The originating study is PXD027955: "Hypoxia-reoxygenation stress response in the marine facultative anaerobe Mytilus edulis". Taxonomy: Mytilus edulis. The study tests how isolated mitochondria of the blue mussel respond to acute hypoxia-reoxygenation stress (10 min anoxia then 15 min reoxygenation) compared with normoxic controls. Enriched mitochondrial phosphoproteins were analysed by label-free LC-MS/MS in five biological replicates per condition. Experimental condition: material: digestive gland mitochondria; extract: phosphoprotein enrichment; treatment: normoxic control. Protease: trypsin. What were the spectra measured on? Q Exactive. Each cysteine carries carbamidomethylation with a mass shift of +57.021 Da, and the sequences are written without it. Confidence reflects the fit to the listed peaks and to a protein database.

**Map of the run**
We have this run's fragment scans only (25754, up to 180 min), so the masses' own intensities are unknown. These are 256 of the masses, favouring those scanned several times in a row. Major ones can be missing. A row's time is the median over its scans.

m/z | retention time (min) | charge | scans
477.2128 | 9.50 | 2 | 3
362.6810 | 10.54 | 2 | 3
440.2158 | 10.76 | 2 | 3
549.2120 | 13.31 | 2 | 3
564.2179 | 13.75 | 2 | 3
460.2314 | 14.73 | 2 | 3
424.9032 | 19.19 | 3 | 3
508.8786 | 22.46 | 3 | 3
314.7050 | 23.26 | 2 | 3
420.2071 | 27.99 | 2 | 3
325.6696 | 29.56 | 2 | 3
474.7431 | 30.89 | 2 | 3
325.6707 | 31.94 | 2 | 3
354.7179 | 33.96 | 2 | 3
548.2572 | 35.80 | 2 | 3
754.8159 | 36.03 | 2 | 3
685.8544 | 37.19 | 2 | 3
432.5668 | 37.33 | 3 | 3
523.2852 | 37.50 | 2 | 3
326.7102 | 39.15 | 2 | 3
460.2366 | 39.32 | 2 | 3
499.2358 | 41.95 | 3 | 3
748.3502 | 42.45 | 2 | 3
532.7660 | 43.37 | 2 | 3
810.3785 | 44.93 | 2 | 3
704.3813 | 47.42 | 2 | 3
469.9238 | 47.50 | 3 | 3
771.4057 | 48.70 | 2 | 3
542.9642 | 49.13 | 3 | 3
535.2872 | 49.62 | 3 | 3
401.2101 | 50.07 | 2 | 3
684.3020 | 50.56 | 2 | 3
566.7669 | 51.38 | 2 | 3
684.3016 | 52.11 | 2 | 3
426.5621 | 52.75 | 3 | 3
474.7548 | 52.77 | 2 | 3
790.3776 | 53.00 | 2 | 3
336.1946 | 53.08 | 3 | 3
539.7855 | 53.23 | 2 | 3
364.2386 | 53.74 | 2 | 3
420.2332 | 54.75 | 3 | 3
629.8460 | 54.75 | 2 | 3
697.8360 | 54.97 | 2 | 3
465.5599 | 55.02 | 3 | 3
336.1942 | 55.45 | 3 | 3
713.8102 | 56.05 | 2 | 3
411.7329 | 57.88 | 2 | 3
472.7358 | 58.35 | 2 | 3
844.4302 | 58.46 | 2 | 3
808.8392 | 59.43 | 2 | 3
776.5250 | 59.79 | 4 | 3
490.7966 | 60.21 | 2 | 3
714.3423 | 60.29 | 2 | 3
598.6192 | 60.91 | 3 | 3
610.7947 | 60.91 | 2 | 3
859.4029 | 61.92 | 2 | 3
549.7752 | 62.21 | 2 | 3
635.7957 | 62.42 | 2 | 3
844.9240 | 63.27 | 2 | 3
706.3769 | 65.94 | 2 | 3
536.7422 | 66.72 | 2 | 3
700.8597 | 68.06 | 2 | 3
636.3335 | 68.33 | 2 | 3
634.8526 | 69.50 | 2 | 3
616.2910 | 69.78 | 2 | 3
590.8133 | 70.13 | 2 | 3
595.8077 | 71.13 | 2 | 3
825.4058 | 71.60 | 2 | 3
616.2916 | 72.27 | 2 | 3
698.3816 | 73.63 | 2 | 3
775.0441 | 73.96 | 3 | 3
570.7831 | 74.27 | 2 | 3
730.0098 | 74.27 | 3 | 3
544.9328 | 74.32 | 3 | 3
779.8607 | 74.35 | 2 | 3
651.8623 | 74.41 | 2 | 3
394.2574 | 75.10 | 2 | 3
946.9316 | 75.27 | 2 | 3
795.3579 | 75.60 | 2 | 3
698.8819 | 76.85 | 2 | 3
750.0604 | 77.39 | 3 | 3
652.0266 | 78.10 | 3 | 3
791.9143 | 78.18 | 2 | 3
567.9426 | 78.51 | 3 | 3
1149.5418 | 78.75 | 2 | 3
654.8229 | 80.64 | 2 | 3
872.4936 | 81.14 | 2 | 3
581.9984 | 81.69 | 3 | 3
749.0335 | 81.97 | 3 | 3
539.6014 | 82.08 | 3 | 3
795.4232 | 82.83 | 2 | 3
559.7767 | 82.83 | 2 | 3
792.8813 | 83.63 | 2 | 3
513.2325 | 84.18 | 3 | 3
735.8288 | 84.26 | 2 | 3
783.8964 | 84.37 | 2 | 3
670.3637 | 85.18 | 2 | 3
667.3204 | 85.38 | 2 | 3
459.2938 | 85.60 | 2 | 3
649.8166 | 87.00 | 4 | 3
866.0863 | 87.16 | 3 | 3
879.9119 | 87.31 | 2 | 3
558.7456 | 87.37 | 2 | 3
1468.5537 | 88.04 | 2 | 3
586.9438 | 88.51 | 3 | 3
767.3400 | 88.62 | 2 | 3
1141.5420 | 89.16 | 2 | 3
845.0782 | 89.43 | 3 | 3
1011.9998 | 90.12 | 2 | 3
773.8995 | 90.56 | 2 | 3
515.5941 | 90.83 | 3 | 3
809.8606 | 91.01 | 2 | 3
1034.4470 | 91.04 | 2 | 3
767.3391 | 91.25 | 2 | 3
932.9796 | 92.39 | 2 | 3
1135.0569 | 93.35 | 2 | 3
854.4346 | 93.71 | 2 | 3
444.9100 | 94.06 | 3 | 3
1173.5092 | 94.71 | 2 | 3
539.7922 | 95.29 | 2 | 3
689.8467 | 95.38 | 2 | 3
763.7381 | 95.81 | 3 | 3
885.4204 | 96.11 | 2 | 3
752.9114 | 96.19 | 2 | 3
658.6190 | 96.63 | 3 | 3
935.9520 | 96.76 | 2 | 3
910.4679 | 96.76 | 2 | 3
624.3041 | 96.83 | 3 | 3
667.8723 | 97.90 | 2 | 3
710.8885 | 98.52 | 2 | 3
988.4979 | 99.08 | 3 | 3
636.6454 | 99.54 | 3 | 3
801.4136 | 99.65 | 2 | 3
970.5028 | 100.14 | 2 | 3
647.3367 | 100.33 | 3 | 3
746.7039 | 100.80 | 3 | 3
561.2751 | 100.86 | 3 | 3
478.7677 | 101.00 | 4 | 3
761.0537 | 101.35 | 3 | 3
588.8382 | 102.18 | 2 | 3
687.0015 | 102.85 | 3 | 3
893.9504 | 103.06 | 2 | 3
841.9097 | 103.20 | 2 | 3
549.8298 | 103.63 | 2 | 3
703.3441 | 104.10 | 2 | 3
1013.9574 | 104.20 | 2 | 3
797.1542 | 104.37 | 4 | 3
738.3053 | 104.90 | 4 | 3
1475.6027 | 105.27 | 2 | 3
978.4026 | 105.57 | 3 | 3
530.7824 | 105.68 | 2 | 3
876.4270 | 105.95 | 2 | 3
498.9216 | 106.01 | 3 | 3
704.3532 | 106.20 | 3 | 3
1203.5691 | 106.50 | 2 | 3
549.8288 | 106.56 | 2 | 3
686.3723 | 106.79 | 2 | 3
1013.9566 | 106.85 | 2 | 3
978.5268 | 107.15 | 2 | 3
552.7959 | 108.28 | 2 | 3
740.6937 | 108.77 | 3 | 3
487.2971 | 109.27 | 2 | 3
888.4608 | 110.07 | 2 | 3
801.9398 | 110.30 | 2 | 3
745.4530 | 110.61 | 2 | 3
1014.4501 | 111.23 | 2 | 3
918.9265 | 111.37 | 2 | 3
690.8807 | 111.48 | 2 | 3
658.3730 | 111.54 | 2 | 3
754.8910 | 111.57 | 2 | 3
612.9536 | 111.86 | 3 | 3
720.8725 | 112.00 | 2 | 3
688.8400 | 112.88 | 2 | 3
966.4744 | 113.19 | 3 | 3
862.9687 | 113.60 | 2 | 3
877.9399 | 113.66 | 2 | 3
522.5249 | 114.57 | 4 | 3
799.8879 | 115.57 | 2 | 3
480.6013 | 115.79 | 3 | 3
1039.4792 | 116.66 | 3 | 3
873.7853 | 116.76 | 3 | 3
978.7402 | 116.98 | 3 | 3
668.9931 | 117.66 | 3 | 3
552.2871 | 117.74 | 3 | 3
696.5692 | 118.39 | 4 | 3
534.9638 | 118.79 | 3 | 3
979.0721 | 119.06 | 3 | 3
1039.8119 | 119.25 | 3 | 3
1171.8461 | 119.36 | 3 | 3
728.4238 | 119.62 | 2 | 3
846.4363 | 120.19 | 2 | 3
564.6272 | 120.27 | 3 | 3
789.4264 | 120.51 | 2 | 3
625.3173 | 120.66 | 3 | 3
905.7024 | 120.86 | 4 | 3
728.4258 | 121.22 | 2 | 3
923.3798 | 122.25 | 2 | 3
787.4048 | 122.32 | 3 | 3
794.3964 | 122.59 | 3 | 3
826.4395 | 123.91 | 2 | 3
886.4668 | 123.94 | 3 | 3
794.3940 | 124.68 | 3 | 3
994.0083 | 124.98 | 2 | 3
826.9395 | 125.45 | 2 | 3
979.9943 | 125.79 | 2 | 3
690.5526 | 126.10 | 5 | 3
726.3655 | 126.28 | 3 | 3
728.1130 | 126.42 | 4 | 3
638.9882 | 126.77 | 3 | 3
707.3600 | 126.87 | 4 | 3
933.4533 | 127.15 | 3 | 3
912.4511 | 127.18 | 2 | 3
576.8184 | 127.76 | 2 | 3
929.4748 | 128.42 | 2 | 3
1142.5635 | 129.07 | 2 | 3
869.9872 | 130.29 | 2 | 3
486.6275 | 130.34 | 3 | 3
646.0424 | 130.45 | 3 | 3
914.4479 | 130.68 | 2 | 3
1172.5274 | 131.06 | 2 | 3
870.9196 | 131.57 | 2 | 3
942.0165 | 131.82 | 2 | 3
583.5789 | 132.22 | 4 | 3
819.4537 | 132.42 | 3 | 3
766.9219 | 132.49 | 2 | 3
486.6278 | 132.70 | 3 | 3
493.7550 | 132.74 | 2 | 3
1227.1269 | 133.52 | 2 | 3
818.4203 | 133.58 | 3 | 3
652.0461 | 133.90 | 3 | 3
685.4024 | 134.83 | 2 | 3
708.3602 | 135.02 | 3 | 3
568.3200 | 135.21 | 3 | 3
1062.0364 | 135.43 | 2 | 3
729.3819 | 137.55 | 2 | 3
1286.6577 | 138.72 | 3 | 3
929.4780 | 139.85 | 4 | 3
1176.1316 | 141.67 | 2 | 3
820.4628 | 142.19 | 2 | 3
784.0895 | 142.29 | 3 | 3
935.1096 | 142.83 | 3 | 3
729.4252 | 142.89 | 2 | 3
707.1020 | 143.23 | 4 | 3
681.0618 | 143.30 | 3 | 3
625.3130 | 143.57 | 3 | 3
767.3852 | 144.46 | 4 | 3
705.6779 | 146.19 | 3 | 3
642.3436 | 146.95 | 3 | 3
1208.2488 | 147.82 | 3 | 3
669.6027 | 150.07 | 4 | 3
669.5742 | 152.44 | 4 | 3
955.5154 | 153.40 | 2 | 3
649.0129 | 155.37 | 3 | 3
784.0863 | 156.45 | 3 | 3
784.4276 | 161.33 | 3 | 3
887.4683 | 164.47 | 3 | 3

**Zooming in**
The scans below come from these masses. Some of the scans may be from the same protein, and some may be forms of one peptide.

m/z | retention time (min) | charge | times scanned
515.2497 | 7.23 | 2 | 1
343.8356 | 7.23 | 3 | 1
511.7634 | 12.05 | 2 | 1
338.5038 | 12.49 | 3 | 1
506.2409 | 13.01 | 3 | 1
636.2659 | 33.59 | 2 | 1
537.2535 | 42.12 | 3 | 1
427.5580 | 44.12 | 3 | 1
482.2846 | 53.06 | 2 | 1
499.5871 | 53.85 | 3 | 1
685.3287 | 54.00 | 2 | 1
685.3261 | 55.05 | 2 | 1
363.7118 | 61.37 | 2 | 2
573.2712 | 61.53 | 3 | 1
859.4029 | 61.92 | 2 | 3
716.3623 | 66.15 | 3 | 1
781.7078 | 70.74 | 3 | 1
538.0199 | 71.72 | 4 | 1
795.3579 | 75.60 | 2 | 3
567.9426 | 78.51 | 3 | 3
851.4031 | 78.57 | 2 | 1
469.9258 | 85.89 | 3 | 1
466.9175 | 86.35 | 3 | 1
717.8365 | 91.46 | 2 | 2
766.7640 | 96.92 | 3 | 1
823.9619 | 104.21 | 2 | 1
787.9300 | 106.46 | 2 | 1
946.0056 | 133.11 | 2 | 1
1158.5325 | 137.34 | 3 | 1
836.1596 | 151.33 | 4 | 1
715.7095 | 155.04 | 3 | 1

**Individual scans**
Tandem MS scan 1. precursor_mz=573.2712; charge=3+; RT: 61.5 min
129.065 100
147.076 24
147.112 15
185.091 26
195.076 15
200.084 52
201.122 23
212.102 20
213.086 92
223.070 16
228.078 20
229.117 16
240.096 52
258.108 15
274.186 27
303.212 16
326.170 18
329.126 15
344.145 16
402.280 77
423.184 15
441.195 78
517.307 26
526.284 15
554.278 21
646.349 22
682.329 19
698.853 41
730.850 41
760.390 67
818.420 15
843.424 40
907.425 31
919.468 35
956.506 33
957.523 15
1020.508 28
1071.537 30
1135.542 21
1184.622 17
Best hit: EQPDLDLM[Oxidation]NEDVRK [confident, 99%]
Fragment assignments:
internal-PDLD	441.195
y3	402.280
y6	760.390
b2-H2O	240.096
y12-CH4SO++	698.853
y12++	730.850
y7-CH4SO	843.424
y8-CH4SO	956.506
y7	907.425
y9-CH4SO	1071.537
y8	1020.508
y4	517.307
y5	646.349
internal-PDLDL	554.278
y9	1135.542
y11++	682.329
internal-PDL	326.170
y10-CH4SO	1184.622
internal-DLD	344.145
y2	303.212
b2	258.108
y1	147.112

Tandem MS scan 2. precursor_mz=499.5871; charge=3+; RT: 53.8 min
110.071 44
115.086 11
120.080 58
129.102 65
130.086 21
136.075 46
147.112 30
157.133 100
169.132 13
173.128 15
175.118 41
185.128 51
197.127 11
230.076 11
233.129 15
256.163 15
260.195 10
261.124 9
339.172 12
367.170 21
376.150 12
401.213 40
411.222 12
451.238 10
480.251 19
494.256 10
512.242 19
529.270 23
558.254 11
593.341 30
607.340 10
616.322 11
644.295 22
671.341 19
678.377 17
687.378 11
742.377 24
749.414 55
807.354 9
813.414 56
Best hit: TAGHILPYDQPER [confident, 99%]
Fragment assignments:
imm(Y)	136.075
imm(H)	110.071
y1	175.118
y3	401.213
b6	593.341
y4	529.270
y5	644.295
b4	367.170
b5	480.251
y4-NH3	512.242
internal-PYD	376.150
y6	807.354
Likely interfering peptide: ALAALM[Oxidation]TYK (2+, m/z 499.27): y1 147.112, b2 185.128, b3 256.163, y3 411.222, y4 558.254, y5 671.341, y6 742.377, y7 813.414

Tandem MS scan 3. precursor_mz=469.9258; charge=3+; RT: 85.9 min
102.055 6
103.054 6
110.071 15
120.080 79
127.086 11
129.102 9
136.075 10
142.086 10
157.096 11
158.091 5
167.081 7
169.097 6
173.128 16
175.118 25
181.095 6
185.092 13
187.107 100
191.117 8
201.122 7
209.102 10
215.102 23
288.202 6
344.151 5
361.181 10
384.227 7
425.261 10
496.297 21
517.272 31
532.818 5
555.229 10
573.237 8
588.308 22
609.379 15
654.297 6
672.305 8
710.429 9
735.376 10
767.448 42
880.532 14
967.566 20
Best hit: DVEPSLGTLAHIR [confident, 99%]
Fragment assignments:
a2	187.107
y7	767.448
y1	175.118
b2	215.102
y4	496.297
y9	967.566
internal-SL-CO	173.128
imm(H)	110.071
y5	609.379
y8	880.532
internal-PS	185.092
internal-PS-CO	157.096
y3	425.261
internal-AH	209.102
y6	710.429
y7++	384.227
internal-SL	201.122
internal-PS-H2O	167.081
imm(E)	102.055
y2	288.202
y1-NH3	158.091

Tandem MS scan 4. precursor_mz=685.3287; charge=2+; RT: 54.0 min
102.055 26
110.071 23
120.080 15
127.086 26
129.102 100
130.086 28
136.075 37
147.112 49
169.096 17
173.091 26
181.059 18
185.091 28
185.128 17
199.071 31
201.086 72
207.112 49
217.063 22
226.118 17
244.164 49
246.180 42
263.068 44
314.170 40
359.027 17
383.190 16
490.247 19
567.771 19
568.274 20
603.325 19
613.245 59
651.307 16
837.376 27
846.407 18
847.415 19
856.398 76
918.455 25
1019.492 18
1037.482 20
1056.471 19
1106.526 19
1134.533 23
Best hit: AELAEPAVDDDPK [probable, 90%]
Fragment assignments:
y1-H2O	129.102
y8	856.398
b2	201.086
internal-PAVDDD	613.245
y1	147.112
y2	244.164
b3	314.170
y1-NH3	130.086
a2	173.091
imm(E)	102.055
y10	1056.471
internal-PAVD	383.190

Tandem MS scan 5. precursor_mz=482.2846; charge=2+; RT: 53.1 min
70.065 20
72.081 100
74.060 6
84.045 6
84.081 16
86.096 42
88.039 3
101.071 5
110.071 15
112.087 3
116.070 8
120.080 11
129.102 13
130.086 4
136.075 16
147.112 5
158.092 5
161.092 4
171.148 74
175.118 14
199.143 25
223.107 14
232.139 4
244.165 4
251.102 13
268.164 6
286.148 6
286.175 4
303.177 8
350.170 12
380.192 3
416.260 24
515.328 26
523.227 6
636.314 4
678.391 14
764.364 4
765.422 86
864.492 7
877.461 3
Best hit: VVSYVIAGR [confident, 99%]
Fragment assignments:
imm(V)	72.081
y7	765.422
a2	171.148
imm(L/I)	86.096
y5	515.328
b2	199.143
y4	416.260
imm(Y)	136.075
y1	175.118
internal-SY-CO	223.107
y6	678.391
internal-SY	251.102
internal-VSY	350.170
y3	303.177
y8	864.492
y3-NH3	286.148
b3-H2O	268.164
y1-NH3	158.092
b3	286.175
y2	232.139
imm(R-NH3)	112.087

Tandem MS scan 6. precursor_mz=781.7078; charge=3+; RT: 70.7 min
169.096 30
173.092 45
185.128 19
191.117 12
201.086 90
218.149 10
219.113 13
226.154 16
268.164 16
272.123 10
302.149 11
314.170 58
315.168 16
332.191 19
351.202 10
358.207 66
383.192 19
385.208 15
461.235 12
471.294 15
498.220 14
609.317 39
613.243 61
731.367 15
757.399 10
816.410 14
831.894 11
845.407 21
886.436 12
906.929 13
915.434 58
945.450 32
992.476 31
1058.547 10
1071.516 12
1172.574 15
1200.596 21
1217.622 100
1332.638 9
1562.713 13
Against scan 4, the neutral mass is about 973.46 Da heavier. The peaks in common include scan 4's b2 and b3. Moved by the same mass: scan 4's y2 to 1217.622 (y11 here).
Best hit: AELAEPAVDDDPKFNGNVENAK [confident, 99%]
Fragment assignments:
y11	1217.622
b2	201.086
internal-PAVDDD	613.243
b3	314.170
y17++	915.434
a2	173.092
y11++	609.317
y9	992.476
internal-PA	169.096
y11-NH3	1200.596
y8	845.407
internal-PAVD	383.192
internal-LA	185.128
y3	332.191
y3-NH3	315.168
internal-PAV	268.164
internal-PK	226.154
y7	731.367
b4	385.208
internal-PAVDD	498.220
y14	1562.713
y17-NH3++	906.929
y4	461.235
y2	218.149
y12	1332.638

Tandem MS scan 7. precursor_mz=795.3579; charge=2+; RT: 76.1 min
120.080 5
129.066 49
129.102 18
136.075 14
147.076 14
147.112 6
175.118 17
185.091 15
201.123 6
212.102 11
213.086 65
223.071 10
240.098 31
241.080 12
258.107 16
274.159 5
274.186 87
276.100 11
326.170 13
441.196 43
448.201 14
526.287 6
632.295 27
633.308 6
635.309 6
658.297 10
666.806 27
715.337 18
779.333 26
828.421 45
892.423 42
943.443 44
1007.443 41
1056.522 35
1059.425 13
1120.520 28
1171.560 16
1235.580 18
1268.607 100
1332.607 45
Relative to scan 1, the neutral mass is about 128.09 Da lighter. The peaks in common include that scan's b2. Moved by the same mass: that scan's y2 to 175.118 (y1 here), y3 to 274.186 (y2 here), y6 to 632.295 (y5 here), y7 to 779.333 (y6 here), y8 to 892.423 (y7 here).
Best hit: EQPDLDLM[Oxidation]NEDVR [confident, 99%]
Fragment assignments:
y11-CH4SO	1268.607
y2	274.186
internal-PD	213.086
y7-CH4SO	828.421
y11	1332.607
y8-CH4SO	943.443
internal-PDLD	441.196
y7	892.423
y8	1007.443
y9-CH4SO	1056.522
b2-H2O	240.098
y9	1120.520
y11++	666.806
y5	632.295
y6	779.333
y6-CH4SO	715.337
y1	175.118
y10-CH4SO	1171.560
b2	258.107
internal-PD-CO	185.091
internal-PDL	326.170
b2-NH3	241.080
y11-NH3++	658.297

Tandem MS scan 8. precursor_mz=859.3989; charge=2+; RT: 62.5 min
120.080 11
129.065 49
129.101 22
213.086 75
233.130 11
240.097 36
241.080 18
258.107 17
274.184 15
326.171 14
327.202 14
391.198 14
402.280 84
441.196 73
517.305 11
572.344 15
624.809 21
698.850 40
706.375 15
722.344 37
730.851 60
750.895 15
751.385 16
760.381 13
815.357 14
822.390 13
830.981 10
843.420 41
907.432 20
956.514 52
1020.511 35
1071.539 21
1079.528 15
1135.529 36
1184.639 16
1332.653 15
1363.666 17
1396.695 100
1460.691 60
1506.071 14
The same neutral mass as scan 1, at another charge. Recurring here: scan 1's b2, y3, y4, y6, y7, y8, y9 and y12++.
Best hit: EQPDLDLM[Oxidation]NEDVRK [probable, 90%]
Fragment assignments:
y12-CH4SO	1396.695
y3	402.280
internal-PDLD	441.196
y12	1460.691
y12++	730.851
y8-CH4SO	956.514
y12-CH4SO++	698.850
y12-NH3++	722.344
y9	1135.529
b2-H2O	240.097
y8	1020.511
y1-H2O	129.101
y10++	624.809
y9-CH4SO	1071.539
y7	907.432
b2-NH3	241.080
y11	1363.666
b2	258.107
internal-PDL	326.171
y6	760.381
y4	517.305

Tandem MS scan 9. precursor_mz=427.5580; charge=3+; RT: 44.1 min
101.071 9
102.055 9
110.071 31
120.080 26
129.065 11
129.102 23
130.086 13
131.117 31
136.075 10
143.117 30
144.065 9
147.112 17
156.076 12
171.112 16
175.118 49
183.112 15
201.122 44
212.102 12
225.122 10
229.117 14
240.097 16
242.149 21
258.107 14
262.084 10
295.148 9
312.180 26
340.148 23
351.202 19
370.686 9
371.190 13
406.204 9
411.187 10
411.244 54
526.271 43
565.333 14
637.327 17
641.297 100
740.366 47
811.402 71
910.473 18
Best hit: IQEVAVDDVHR [confident, 99%]
Fragment assignments:
y5	641.297
y7	811.402
y3	411.244
y1	175.118
y6	740.366
internal-EV-CO	201.122
y4	526.271
imm(H)	110.071
internal-VA-CO	143.117
y2	312.180
b2	242.149
y8	910.473
internal-QE-H2O	240.097
internal-VA	171.112
internal-EV	229.117
internal-QE	258.107
b3	371.190
b2-NH3	225.122
y2-NH3	295.148
y6++	370.686
imm(Q)	101.071
y7++	406.204
imm(E)	102.055

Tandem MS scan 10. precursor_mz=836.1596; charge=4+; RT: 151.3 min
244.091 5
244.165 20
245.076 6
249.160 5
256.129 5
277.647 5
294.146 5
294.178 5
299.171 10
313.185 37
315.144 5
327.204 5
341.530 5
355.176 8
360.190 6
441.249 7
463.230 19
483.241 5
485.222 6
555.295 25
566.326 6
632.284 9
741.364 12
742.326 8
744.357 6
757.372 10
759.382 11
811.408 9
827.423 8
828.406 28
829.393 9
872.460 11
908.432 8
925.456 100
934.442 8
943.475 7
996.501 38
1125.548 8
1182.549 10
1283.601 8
Best hit: VNVIESDVSPAWQYLIDETGEAPSWNFFK [probable, 90%]
Fragment assignments:
y7	925.456
y8	996.501
b3	313.185
y6	828.406
y4	555.295
y7++	463.230
y5	741.364
internal-PAWQYL	759.382
y10	1182.549
b7	757.372
internal-PSWNF	632.284
y9	1125.548
internal-PAW	355.176
y7-NH3	908.432
y11	1283.601
b9	943.475
y3	441.249
internal-DE	245.076
internal-NVI	327.204
internal-SPA	256.129
internal-WQ	315.144
y2	294.178

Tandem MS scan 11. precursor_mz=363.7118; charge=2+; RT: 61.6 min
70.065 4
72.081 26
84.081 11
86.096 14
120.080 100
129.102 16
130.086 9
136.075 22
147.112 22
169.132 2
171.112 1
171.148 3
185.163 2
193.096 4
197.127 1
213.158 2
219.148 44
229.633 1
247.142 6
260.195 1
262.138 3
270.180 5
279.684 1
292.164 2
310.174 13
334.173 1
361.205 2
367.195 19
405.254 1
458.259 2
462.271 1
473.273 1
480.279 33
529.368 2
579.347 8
Best hit: not identified

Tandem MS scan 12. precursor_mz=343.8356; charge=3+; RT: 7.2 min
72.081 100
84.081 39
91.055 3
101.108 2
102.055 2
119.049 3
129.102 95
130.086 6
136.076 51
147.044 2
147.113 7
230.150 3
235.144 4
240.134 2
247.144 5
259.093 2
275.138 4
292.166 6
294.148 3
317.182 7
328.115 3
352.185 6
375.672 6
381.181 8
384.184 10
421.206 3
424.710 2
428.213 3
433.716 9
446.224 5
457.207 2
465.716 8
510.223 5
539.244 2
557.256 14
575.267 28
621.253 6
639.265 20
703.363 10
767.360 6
Best hit: VYKEESM[Oxidation]K [confident, 99%]
Fragment assignments:
imm(V)	72.081
y1-H2O	129.102
imm(Y)	136.076
imm(K-NH3)	84.081
y5-CH4SO	575.267
y5	639.265
y6++	384.184
y6-CH4SO	703.363
y7-CH4SO++	433.716
y7++	465.716
y3	381.181
y1	147.113
y3-CH4SO	317.182
y6-CH4SO++	352.185
y6	767.360
y5-H2O	621.253
y1-NH3	130.086
y6-NH3++	375.672
internal-YK	292.166
y4-CH4SO	446.224
y4	510.223
a2	235.144
y2	294.148
y2-CH4SO	230.150
internal-YKE	421.206
y7-NH3++	457.207
imm(K)	101.108
imm(E)	102.055
internal-EE	259.093

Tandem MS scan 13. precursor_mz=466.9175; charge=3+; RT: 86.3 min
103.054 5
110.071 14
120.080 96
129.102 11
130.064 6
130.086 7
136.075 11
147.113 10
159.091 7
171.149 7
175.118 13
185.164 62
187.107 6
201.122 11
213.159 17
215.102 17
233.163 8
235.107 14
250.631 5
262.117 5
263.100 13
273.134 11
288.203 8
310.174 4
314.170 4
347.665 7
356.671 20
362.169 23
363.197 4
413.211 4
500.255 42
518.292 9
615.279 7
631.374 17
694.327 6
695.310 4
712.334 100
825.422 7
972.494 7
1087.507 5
Best hit: LVVDFIPN[Deamidated]HTSR [confident, 99%]
Fragment assignments:
y6	712.334
imm(F)	120.080
a2	185.164
y4	500.255
internal-VDF	362.169
y6++	356.671
b2	213.159
internal-VD	215.102
imm(H)	110.071
internal-DF-CO	235.107
internal-DF	263.100
y1	175.118
y5	615.279
y6-H2O++	347.665
y7	825.422
y8	972.494
internal-VD-CO	187.107
y6-H2O	694.327
y9	1087.507
y4++	250.631
y6-NH3	695.310
internal-VVD	314.170
y3	363.197
y7++	413.211

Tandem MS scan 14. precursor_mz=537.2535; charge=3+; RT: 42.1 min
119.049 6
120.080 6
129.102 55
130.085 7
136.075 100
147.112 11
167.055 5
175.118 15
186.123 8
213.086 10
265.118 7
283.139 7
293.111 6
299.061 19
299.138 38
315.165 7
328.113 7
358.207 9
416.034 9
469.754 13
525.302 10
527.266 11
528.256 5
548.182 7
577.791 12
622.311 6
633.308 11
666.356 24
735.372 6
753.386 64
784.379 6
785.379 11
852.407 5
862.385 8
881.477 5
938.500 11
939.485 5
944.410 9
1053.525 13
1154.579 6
Best hit: YYETN[Deamidated]GKSGATYVR [confident, 99%]
Fragment assignments:
imm(Y)	136.075
y7	753.386
a2	299.138
y6	666.356
y1	175.118
y9++	469.754
y10	1053.525
y11++	577.791
y12-H2O++	633.308
y9	938.500
y10++	527.266
b8	944.410
internal-GK	186.123
internal-TY	265.118
y7-H2O	735.372
y11	1154.579
internal-YE	293.111
y8	881.477

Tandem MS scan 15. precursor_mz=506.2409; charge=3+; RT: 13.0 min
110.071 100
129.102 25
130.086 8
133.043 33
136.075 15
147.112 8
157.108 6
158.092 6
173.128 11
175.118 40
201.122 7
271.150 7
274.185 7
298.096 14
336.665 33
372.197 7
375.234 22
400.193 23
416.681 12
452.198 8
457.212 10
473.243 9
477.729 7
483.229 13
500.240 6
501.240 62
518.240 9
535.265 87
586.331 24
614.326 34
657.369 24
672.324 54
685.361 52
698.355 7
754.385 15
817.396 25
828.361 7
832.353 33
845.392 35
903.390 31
Best hit: RNETIACHCTVR [confident, 99%]
Fragment assignments:
imm(H)	110.071
y4	535.265
b4	501.240
y5	672.324
b6	685.361
y1	175.118
b7	845.392
b5	614.326
y6	832.353
imm(C(cam))	133.043
y5++	336.665
y7	903.390
a7	817.396
a5	586.331
a6	657.369
b3	400.193
y3	375.234
internal-CH	298.096
b4-H2O	483.229
y6++	416.681
internal-TV-CO	173.128
y4-NH3	518.240
a4	473.243
y7++	452.198
y2	274.185
internal-TV	201.122
b2	271.150
b7-NH3	828.361
a3	372.197
precursor-H2O+++	500.240
y1-H2O	157.108
y1-NH3	158.092

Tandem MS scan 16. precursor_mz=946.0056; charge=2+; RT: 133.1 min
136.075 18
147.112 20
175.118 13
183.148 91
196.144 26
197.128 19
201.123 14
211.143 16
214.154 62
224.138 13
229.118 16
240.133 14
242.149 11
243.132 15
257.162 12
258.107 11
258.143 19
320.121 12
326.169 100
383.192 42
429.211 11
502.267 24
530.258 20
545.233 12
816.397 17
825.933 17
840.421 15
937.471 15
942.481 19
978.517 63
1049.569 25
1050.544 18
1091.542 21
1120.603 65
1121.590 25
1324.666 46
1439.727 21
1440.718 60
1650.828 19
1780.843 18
Best hit: QLPIDGFAATDFNLIQK [probable, 90%]
Fragment assignments:
internal-PID	326.169
y10	1120.603
y8	978.517
a2	214.154
y12	1324.666
internal-PIDG	383.192
y9	1049.569
y13	1439.727
internal-PIDGF	530.258
y1	147.112
y2-NH3	258.143
precursor-NH3++	937.471
b2-H2O	224.138
y2-H2O	257.162
internal-DGF	320.121
b2	242.149

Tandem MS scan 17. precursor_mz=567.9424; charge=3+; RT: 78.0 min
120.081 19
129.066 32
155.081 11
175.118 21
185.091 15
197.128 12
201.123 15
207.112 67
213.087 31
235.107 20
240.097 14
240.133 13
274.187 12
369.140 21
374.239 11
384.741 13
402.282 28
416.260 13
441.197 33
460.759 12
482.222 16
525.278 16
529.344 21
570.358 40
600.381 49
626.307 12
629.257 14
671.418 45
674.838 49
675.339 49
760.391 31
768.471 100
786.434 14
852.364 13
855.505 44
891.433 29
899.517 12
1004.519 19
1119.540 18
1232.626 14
Relative to scan 8, this peptide measures about 15.98 Da lighter. The peaks in common include scan 8's y3 and y6. Moved by the same mass: scan 8's y8 to 1004.519, y9 to 1119.540.
Best hit: EQPDLDLMNEDVRK [probable, 90%]
Fragment assignments:
y6	760.391
y7	891.433
y3	402.282
y8	1004.519
y9	1119.540
b2-H2O	240.097
y10	1232.626
Likely interfering peptide: SFLTDPVVQK (2+, m/z 567.31): b2 235.107, y3 374.239, y5 570.358, y7 786.434, y8 899.517

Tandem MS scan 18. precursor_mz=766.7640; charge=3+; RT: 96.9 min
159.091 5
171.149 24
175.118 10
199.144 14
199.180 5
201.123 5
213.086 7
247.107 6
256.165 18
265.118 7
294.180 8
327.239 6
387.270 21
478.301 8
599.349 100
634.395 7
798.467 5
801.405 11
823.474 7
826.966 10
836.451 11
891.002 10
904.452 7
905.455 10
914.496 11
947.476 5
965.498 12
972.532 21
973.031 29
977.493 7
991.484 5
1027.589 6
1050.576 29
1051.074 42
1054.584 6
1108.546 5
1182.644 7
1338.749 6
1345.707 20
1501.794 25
Best hit: VVGVYQGTRPTLLISDPDIVR [confident, 99%]
Fragment assignments:
y5	599.349
y19++ M+1	1051.074
y19++	1050.576
y17++ M+1	973.031
a2	171.149
y3	387.270
y17++	972.532
b3	256.165
b2	199.144
y7	801.405
y8	914.496
y16++	891.002
y1	175.118
y15++	826.966
internal-DP	213.086
y12	1338.749
y9	1027.589
internal-IS	201.123
y14++	798.467

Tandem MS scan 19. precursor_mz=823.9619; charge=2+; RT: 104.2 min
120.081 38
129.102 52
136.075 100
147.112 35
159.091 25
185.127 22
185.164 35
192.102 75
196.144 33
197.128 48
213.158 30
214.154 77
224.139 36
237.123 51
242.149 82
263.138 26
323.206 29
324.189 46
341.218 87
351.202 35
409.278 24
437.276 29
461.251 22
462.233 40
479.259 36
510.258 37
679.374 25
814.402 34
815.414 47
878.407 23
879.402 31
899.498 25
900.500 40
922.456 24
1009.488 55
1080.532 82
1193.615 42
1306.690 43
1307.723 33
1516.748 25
Best hit: QLVLLASNESIQFGK [confident, 99%]
Fragment assignments:
b3	341.218
y10	1080.532
b2	242.149
a2	214.154
y9	1009.488
y1-H2O	129.102
b3-NH3	324.189
y12	1306.690
y11	1193.615
y4-NH3	462.233
imm(F)	120.081
y4	479.259
b2-H2O	224.139
y3	351.202
internal-LV-CO	185.164
y1	147.112
internal-LV	213.158
b3-H2O	323.206
b4-NH3	437.276
y6	679.374
y8	922.456
y4-H2O	461.251
internal-LA	185.127

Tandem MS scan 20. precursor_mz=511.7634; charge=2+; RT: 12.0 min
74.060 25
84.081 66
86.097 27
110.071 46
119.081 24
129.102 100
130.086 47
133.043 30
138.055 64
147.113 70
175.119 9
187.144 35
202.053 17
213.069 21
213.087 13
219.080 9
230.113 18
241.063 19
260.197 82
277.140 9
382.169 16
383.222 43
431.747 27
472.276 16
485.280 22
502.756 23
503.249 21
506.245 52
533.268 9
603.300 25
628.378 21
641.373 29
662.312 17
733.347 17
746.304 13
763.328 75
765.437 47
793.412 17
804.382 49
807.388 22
Best hit: CPHRPDLK [confident, 99%]
Fragment assignments:
y1-H2O	129.102
y2	260.197
b6	763.328
y1	147.113
imm(K-NH3)	84.081
internal-HRPD	506.245
y6	765.437
y1-NH3	130.086
imm(H)	110.071
y6++	383.222
a1	133.043
imm(L/I)	86.097
y7++	431.747
internal-PHRPD	603.300
precursor-H2O++	502.756
precursor-NH3++	503.249
y5	628.378
y4	472.276
b6++	382.169
b6-NH3	746.304
internal-PD	213.087

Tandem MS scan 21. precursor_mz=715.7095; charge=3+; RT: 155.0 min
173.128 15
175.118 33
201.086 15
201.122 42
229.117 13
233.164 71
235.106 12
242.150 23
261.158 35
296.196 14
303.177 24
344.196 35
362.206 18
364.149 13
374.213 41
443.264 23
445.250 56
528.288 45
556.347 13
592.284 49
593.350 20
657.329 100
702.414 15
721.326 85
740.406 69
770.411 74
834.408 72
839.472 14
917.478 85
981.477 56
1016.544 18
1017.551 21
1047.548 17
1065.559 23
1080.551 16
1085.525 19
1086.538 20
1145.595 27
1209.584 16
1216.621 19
Best hit: FLTVLQYAEVFLEM[Oxidation]AAQR [confident, 99%]
Fragment assignments:
y6-CH4SO	657.329
y6	721.326
y8-CH4SO	917.478
y7-CH4SO	770.411
y7	834.408
a2	233.164
y8	981.477
y4	445.250
y5	592.284
y5-CH4SO	528.288
internal-TV	201.122
y3	374.213
b3-H2O	344.196
b2	261.158
y1	175.118
y10-CH4SO	1145.595
y2	303.177
b9	1065.559
internal-LQ	242.150
b4-H2O	443.264
y9-CH4SO M+1	1017.551
y11-CH4SO	1216.621
b3	362.206
y9-CH4SO	1016.544
b9-H2O	1047.548
y9	1080.551
y10	1209.584
internal-AE	201.086
b6	702.414
internal-TV-CO	173.128
internal-EV	229.117
internal-YAE	364.149
b5-H2O	556.347
internal-YA	235.106

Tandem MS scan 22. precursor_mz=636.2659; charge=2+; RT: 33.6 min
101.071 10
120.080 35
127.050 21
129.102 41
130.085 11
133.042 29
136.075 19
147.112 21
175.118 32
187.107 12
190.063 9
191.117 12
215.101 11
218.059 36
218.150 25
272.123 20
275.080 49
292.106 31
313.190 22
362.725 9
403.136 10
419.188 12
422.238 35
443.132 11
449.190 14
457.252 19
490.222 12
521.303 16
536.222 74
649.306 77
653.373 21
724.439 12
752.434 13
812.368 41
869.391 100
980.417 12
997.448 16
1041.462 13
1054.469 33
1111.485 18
Best hit: CGGQGYLSCNR [confident, 99%]
Fragment assignments:
y7	869.391
y5	649.306
y4	536.222
b3	275.080
y6	812.368
b2	218.059
y9	1054.469
y1	175.118
a1	133.042
imm(Y)	136.075
y10	1111.485
y8	997.448
y3	449.190
y8-NH3	980.417
y8-H2O++	490.222
b5-NH3	443.132
imm(Q)	101.071
b4	403.136
a2	190.063

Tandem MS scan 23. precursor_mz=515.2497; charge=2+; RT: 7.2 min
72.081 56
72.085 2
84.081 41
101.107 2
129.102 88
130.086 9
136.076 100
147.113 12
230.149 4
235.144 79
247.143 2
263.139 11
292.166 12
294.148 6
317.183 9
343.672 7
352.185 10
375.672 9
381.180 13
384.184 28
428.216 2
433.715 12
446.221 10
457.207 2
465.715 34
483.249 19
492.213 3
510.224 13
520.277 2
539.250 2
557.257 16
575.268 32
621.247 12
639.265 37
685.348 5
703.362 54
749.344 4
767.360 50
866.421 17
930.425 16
The same neutral mass as scan 12, in a different charge state and at about the same time. The peaks in common include that scan's y1, y2, y3, y4, y5, y6, y6++ and y7++.
Best hit: VYKEESM[Oxidation]K [confident, 99%]
Fragment assignments:
imm(Y)	136.076
y1-H2O	129.102
a2	235.144
imm(V)	72.081
y6-CH4SO	703.362
y6	767.360
imm(K-NH3)	84.081
y5	639.265
y7++	465.715
y5-CH4SO	575.268
y6++	384.184
precursor-CH4SO++	483.249
y7-CH4SO	866.421
y7	930.425
y4	510.224
y3	381.180
y7-CH4SO++	433.715
y1	147.113
internal-YK	292.166
b2	263.139
y6-CH4SO++	352.185
y3-CH4SO	317.183
y1-NH3	130.086
y6-NH3++	375.672
y2	294.148
y6-H2O	749.344
y2-CH4SO	230.149
y4-H2O	492.213
y7-NH3++	457.207
imm(K)	101.107
b4	520.277

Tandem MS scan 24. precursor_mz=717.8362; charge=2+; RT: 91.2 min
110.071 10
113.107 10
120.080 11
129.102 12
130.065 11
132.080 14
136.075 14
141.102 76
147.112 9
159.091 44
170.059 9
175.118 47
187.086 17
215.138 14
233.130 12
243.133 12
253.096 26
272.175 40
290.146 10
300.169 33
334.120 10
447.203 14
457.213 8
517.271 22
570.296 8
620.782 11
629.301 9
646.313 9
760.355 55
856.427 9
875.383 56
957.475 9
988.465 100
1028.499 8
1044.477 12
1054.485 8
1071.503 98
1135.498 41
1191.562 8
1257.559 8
Best hit: IWM[Oxidation]LDNENLDR [confident, 98%]
Fragment assignments:
y8	988.465
y9-CH4SO	1071.503
y7	875.383
y6	760.355
y1	175.118
imm(W)	159.091
y9	1135.498
a2	272.175
b2	300.169
y4	517.271
b3	447.203
y2	290.146
internal-WM[Oxidation]	334.120
y5	646.313

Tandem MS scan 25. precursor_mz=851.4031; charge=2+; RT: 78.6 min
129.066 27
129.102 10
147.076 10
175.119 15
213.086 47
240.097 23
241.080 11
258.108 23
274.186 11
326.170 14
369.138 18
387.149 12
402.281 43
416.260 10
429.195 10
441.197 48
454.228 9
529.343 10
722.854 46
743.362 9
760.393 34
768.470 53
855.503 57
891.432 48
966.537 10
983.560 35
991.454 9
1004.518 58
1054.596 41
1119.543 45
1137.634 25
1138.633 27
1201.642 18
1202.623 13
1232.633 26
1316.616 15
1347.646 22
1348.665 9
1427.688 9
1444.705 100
Same neutral mass as scan 17, in a different charge state. Recurring here: scan 17's y3, y6, y7, y8, y9 and y10.
Best hit: EQPDLDLMNEDVRK [probable, 90%]
Fragment assignments:
y12	1444.705
y8	1004.518
y7	891.432
internal-PDLD	441.197
internal-PD	213.086
y12++	722.854
y9	1119.543
y3	402.281
y6	760.393
y10	1232.633
b2	258.108
b2-H2O	240.097
y11	1347.646
internal-PDL	326.170
b2-NH3	241.080
y1-H2O	129.102
internal-QPDL	454.228
y12-NH3	1427.688
y6-NH3	743.362
Likely interfering peptide: EAADIM[Oxidation]AQSPAAIQLR (2+, m/z 850.94): y1 175.119, b4 387.149, y3 416.260, y4 529.343, y7 768.470, y8 855.503, y9 983.560, y10 1054.596

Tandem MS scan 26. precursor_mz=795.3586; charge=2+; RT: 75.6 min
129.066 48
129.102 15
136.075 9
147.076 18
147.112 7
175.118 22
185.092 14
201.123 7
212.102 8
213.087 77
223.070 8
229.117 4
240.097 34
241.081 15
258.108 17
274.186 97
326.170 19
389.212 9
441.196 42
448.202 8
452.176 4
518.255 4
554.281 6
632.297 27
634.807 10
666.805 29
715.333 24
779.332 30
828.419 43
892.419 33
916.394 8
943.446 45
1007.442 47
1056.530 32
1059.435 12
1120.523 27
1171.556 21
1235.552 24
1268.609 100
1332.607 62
The same precursor as scan 7. The peaks in common include that scan's y2, y5, y6, y7, y8, y9, y11 and y11++.
Best hit: EQPDLDLM[Oxidation]NEDVR [confident, 99%]
Fragment assignments:
y11-CH4SO	1268.609
y2	274.186
internal-PD	213.087
y11	1332.607
y8	1007.442
y8-CH4SO	943.446
y7-CH4SO	828.419
internal-PDLD	441.196
b2-H2O	240.097
y7	892.419
y9-CH4SO	1056.530
y6	779.332
y11++	666.805
y5	632.297
y9	1120.523
y10	1235.552
y6-CH4SO	715.333
y1	175.118
y10-CH4SO	1171.556
internal-PDL	326.170
b2	258.108
b2-NH3	241.081
internal-PD-CO	185.092
y11-CH4SO++	634.807
y3	389.212
internal-DL-CO	201.123
internal-PDLDL	554.281
internal-DL	229.117
b4-H2O	452.176
y4	518.255

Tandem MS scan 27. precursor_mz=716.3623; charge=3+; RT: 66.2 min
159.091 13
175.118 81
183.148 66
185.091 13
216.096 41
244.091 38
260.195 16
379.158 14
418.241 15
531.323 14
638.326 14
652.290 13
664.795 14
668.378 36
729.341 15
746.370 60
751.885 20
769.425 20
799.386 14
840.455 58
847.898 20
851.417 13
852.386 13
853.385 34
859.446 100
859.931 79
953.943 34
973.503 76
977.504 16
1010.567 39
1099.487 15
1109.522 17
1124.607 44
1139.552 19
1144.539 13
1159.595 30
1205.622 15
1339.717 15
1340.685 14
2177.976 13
Best hit: MSPITNYNTNGLATHLKDR picked at isotope +1 [possible, 60%]; alternatively MSPITN[Deamidated]YNTNGLATHLKDR [unlikely, 35%]
Deamidation and a 13C precursor both add about 1 Da.
Fragment assignments, assuming the first:
y1	175.118
y7	840.455
y10	1124.607
y9	1010.567
y5	668.378
y13++	751.885
y6	769.425
y12	1339.717
y3	418.241
y4	531.323
internal-TNY	379.158

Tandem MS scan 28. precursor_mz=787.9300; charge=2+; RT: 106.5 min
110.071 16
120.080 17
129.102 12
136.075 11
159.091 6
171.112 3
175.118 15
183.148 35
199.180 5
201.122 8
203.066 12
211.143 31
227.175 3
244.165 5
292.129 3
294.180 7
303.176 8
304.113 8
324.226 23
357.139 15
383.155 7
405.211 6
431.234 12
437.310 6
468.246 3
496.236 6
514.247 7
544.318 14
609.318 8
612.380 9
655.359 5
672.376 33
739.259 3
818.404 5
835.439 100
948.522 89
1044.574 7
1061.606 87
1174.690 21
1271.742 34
Best hit: SDTPILLYQLQQR [confident, 99%]
Fragment assignments:
y6	835.439
y7	948.522
y8	1061.606
internal-PI-CO	183.148
y10	1271.742
y5	672.376
internal-PI	211.143
internal-PIL	324.226
y9	1174.690
y1	175.118
y4	544.318
y3	431.234
b2	203.066
imm(Y)	136.075
y2	303.176
b3	304.113
b6-H2O	609.318
b5	514.247
y8-NH3	1044.574
b4-H2O	383.155
internal-LYQ	405.211
internal-PILL	437.310
b5-H2O	496.236
internal-IL-CO	199.180
internal-YQ	292.129
internal-IL	227.175

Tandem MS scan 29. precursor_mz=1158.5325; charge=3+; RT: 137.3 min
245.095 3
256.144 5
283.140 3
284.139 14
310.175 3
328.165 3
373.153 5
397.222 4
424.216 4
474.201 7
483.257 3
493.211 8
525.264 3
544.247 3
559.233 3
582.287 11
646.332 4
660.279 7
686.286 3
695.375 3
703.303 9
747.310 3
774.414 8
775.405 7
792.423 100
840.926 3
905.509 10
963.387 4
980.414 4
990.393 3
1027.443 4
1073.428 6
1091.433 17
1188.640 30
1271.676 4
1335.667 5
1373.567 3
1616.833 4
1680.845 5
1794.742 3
Best hit: TPM[Oxidation]QWSSEQPNAGFTDPTFM[Oxidation]PWIPLGTNYK [confident, 99%]
Fragment assignments:
y7	792.423
y10	1188.640
b9	1091.433
internal-PW	284.139
y5	582.287
y8	905.509
internal-PTFM[Oxidation]	493.211
y7-H2O	774.414
y7-NH3	775.405
b4	474.201
b5	660.279
b9-H2O	1073.428
internal-PM[Oxidation]Q	373.153
y14	1680.845
internal-PW-CO	256.144
y11	1335.667
b9-CH4SO	1027.443
y14-CH4SO	1616.833
b8	963.387
y3	424.216
y11-CH4SO	1271.676
internal-PWI	397.222
internal-PNA	283.140
y4	525.264
b6	747.310
internal-PM[Oxidation]QW	559.233
internal-PM[Oxidation]	245.095
y2	310.175
y6	695.375
y14++	840.926
internal-PLGTN	483.257
b12	1373.567

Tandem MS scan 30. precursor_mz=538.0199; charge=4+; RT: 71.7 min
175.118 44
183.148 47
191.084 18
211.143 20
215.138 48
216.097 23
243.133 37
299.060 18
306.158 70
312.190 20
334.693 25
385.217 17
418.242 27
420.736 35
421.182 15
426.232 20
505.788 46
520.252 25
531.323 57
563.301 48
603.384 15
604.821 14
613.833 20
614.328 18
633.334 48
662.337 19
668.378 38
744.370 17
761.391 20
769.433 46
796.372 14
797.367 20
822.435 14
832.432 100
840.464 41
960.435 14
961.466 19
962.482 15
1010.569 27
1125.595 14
Best hit: MSPITNYNTN[Deamidated]GLATHLKDR picked at isotope +2 [probable, 90%]
Fragment assignments:
y4	531.323
y10++	563.301
internal-IT	215.138
internal-PI-CO	183.148
y6	769.433
y9++	505.788
y1	175.118
y7	840.464
y5	668.378
y7++	420.736
y9	1010.569
y3	418.242
y5++	334.693
internal-TN	216.097
internal-PIT	312.190
internal-PITN	426.232
internal-PI	211.143
y12-NH3++	662.337
a2	191.084
y6++	385.217
y10	1125.595
y11-H2O++	604.821

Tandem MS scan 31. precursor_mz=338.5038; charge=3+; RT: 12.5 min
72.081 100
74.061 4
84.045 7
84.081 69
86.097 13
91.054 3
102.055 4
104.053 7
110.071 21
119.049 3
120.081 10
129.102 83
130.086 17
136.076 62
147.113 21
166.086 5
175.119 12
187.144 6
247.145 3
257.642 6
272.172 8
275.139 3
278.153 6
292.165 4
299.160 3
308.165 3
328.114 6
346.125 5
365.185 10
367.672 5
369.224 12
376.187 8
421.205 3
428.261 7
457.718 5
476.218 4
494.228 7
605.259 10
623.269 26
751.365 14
Relative to scan 23, this peptide measures about 16.00 Da lighter. The peaks in common include scan 23's y1. Shifted by that mass: scan 23's y2 to 278.153, y3 to 365.185, y4 to 494.228, y5 to 623.269, y6 to 751.365.
Best hit: VYKEESMK [confident, 99%]
Fragment assignments:
imm(V)	72.081
y1-H2O	129.102
imm(K-NH3)	84.081
imm(Y)	136.076
y5	623.269
y1	147.113
y1-NH3	130.086
y6	751.365
y5-H2O	605.259
y3	365.185
y6++	376.187
imm(M)	104.053
imm(E-H2O)	84.045
y4	494.228
internal-EES-H2O	328.114
y2	278.153
y7++	457.718
y6-NH3++	367.672
internal-EES	346.125
y4-H2O	476.218
imm(E)	102.055
y1++	74.061
internal-YK	292.165
internal-YKE	421.205

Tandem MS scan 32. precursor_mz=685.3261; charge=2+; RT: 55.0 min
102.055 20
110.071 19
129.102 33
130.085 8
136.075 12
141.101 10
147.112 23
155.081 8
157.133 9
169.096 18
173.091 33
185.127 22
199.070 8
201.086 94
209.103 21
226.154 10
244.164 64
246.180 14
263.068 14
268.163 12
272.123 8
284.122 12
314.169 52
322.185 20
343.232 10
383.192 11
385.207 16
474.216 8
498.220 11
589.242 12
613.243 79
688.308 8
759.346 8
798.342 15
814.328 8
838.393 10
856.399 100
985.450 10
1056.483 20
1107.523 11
The same precursor as scan 4. Shared peaks include that scan's b2, b3, y1, y2, y8 and y10.
Best hit: AELAEPAVDDDPK [confident, 99%]
Fragment assignments:
y8	856.399
b2	201.086
internal-PAVDDD	613.243
y2	244.164
b3	314.169
a2	173.091
y1-H2O	129.102
y1	147.112
internal-LA	185.127
y10	1056.483
imm(E)	102.055
internal-PA	169.096
b4	385.207
internal-PAV	268.163
y5	589.242
internal-PAVD	383.192
internal-PAVDD	498.220
internal-PA-CO	141.101
y8-H2O	838.393
y9	985.450
y2-H2O	226.154
internal-LA-CO	157.133
y6	688.308
y1-NH3	130.085
y4	474.216
y7	759.346

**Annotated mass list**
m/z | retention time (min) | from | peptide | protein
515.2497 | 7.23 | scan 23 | VYKEESM[Oxidation]K | Large ribosomal subunit protein uL5 (A0A8S3QSS3)
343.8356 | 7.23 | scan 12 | VYKEESM[Oxidation]K | Large ribosomal subunit protein uL5 (A0A8S3QSS3)
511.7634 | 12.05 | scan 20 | CPHRPDLK | SLC3A1 (A0A8S3TWK2)
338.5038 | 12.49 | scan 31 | VYKEESMK | Large ribosomal subunit protein uL5 (A0A8S3QSS3)
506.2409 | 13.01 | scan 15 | RNETIACHCTVR | Large ribosomal subunit protein uL5 (A0A8S3QSS3)
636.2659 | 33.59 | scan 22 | CGGQGYLSCNR | E1.3.3.6 (A0A8S3Q1E4)
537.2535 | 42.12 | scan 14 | YYETN[Deamidated]GKSGATYVR | SLC3A1 (A0A8S3TWK2)
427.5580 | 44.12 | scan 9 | IQEVAVDDVHR | SLC3A1 (A0A8S3TWK2)
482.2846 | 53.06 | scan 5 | VVSYVIAGR | Peroxisomal membrane protein PEX16 (A0A8S3PVE6)
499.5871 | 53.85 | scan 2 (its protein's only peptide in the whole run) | TAGHILPYDQPER | CPVL (A0A8S3U6L3) (rests on one peptide)
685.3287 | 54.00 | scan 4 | AELAEPAVDDDPK | SLC3A1 (A0A8S3TWK2)
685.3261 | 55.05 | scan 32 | AELAEPAVDDDPK | SLC3A1 (A0A8S3TWK2)
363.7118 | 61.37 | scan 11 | no label | -
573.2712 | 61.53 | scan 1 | EQPDLDLM[Oxidation]NEDVRK | SLC3A1 (A0A8S3TWK2)
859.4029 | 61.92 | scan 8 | EQPDLDLM[Oxidation]NEDVRK | SLC3A1 (A0A8S3TWK2)
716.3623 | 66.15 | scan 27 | MSPITNYNTNGLATHLKDR picked at isotope +1 (uncertain) | SLC3A1 (A0A8S3TWK2)
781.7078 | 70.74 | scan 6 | AELAEPAVDDDPKFNGNVENAK | SLC3A1 (A0A8S3TWK2)
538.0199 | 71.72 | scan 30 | MSPITNYNTN[Deamidated]GLATHLKDR picked at isotope +2 | SLC3A1 (A0A8S3TWK2)
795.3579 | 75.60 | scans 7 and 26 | EQPDLDLM[Oxidation]NEDVR | SLC3A1 (A0A8S3TWK2)
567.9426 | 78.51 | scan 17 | EQPDLDLMNEDVRK | SLC3A1 (A0A8S3TWK2)
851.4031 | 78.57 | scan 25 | EQPDLDLMNEDVRK | SLC3A1 (A0A8S3TWK2)
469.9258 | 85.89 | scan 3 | DVEPSLGTLAHIR | SLC3A1 (A0A8S3TWK2)
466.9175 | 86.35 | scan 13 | LVVDFIPN[Deamidated]HTSR | SLC3A1 (A0A8S3TWK2)
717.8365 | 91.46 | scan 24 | IWM[Oxidation]LDNENLDR | SLC3A1 (A0A8S3TWK2)
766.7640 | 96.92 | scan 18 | VVGVYQGTRPTLLISDPDIVR | CYP3A (A0A8S3V4T9)
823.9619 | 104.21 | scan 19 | QLVLLASNESIQFGK | SLC3A1 (A0A8S3TWK2)
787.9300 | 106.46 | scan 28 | SDTPILLYQLQQR | E1.3.3.6 (A0A8S3Q1E4)
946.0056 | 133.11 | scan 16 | QLPIDGFAATDFNLIQK | CYP3A (A0A8S3V4T9)
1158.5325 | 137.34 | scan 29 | TPM[Oxidation]QWSSEQPNAGFTDPTFM[Oxidation]PWIPLGTNYK | SLC3A1 (A0A8S3TWK2)
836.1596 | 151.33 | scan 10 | VNVIESDVSPAWQYLIDETGEAPSWNFFK | Glutathione peroxidase (A0A8S3UFQ4)
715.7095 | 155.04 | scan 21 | FLTVLQYAEVFLEM[Oxidation]AAQR | Peroxisomal membrane protein PEX16 (A0A8S3PVE6)

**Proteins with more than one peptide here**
- Scans 1, 3, 4, 6, 7, 8, 9, 13, 14, 17, 19, 20, 24, 25, 26, 27, 29, 30 and 32: 13 peptides of SLC3A1 (MEDL_48134, A0A8S3TWK2). These scans cover residues 15-36, 107-114, 189-201, 213-224, 284-297, 413-456, 458-468, 529-558 and 580-594 of its 678 residues.
- Scans 5 and 21: 2 peptides of Peroxisomal membrane protein PEX16 (MEDL_2328, A0A8S3PVE6). These scans cover residues 36-44 and 90-107 of its 354 residues.
- Scans 12, 15, 23 and 31: 2 peptides of Large ribosomal subunit protein uL5 (MEDL_13007, A0A8S3QSS3). These scans cover residues 70-81 and 147-154 of its 168 residues.
- Scans 16 and 18: 2 peptides of CYP3A (MEDL_63095, A0A8S3V4T9). These scans cover residues 53-69 and 73-93 of its 482 residues.
- Scans 22 and 28: 2 peptides of E1.3.3.6 (MEDL_4434, A0A8S3Q1E4). These scans cover residues 29-41 and 103-113 of its 330 residues.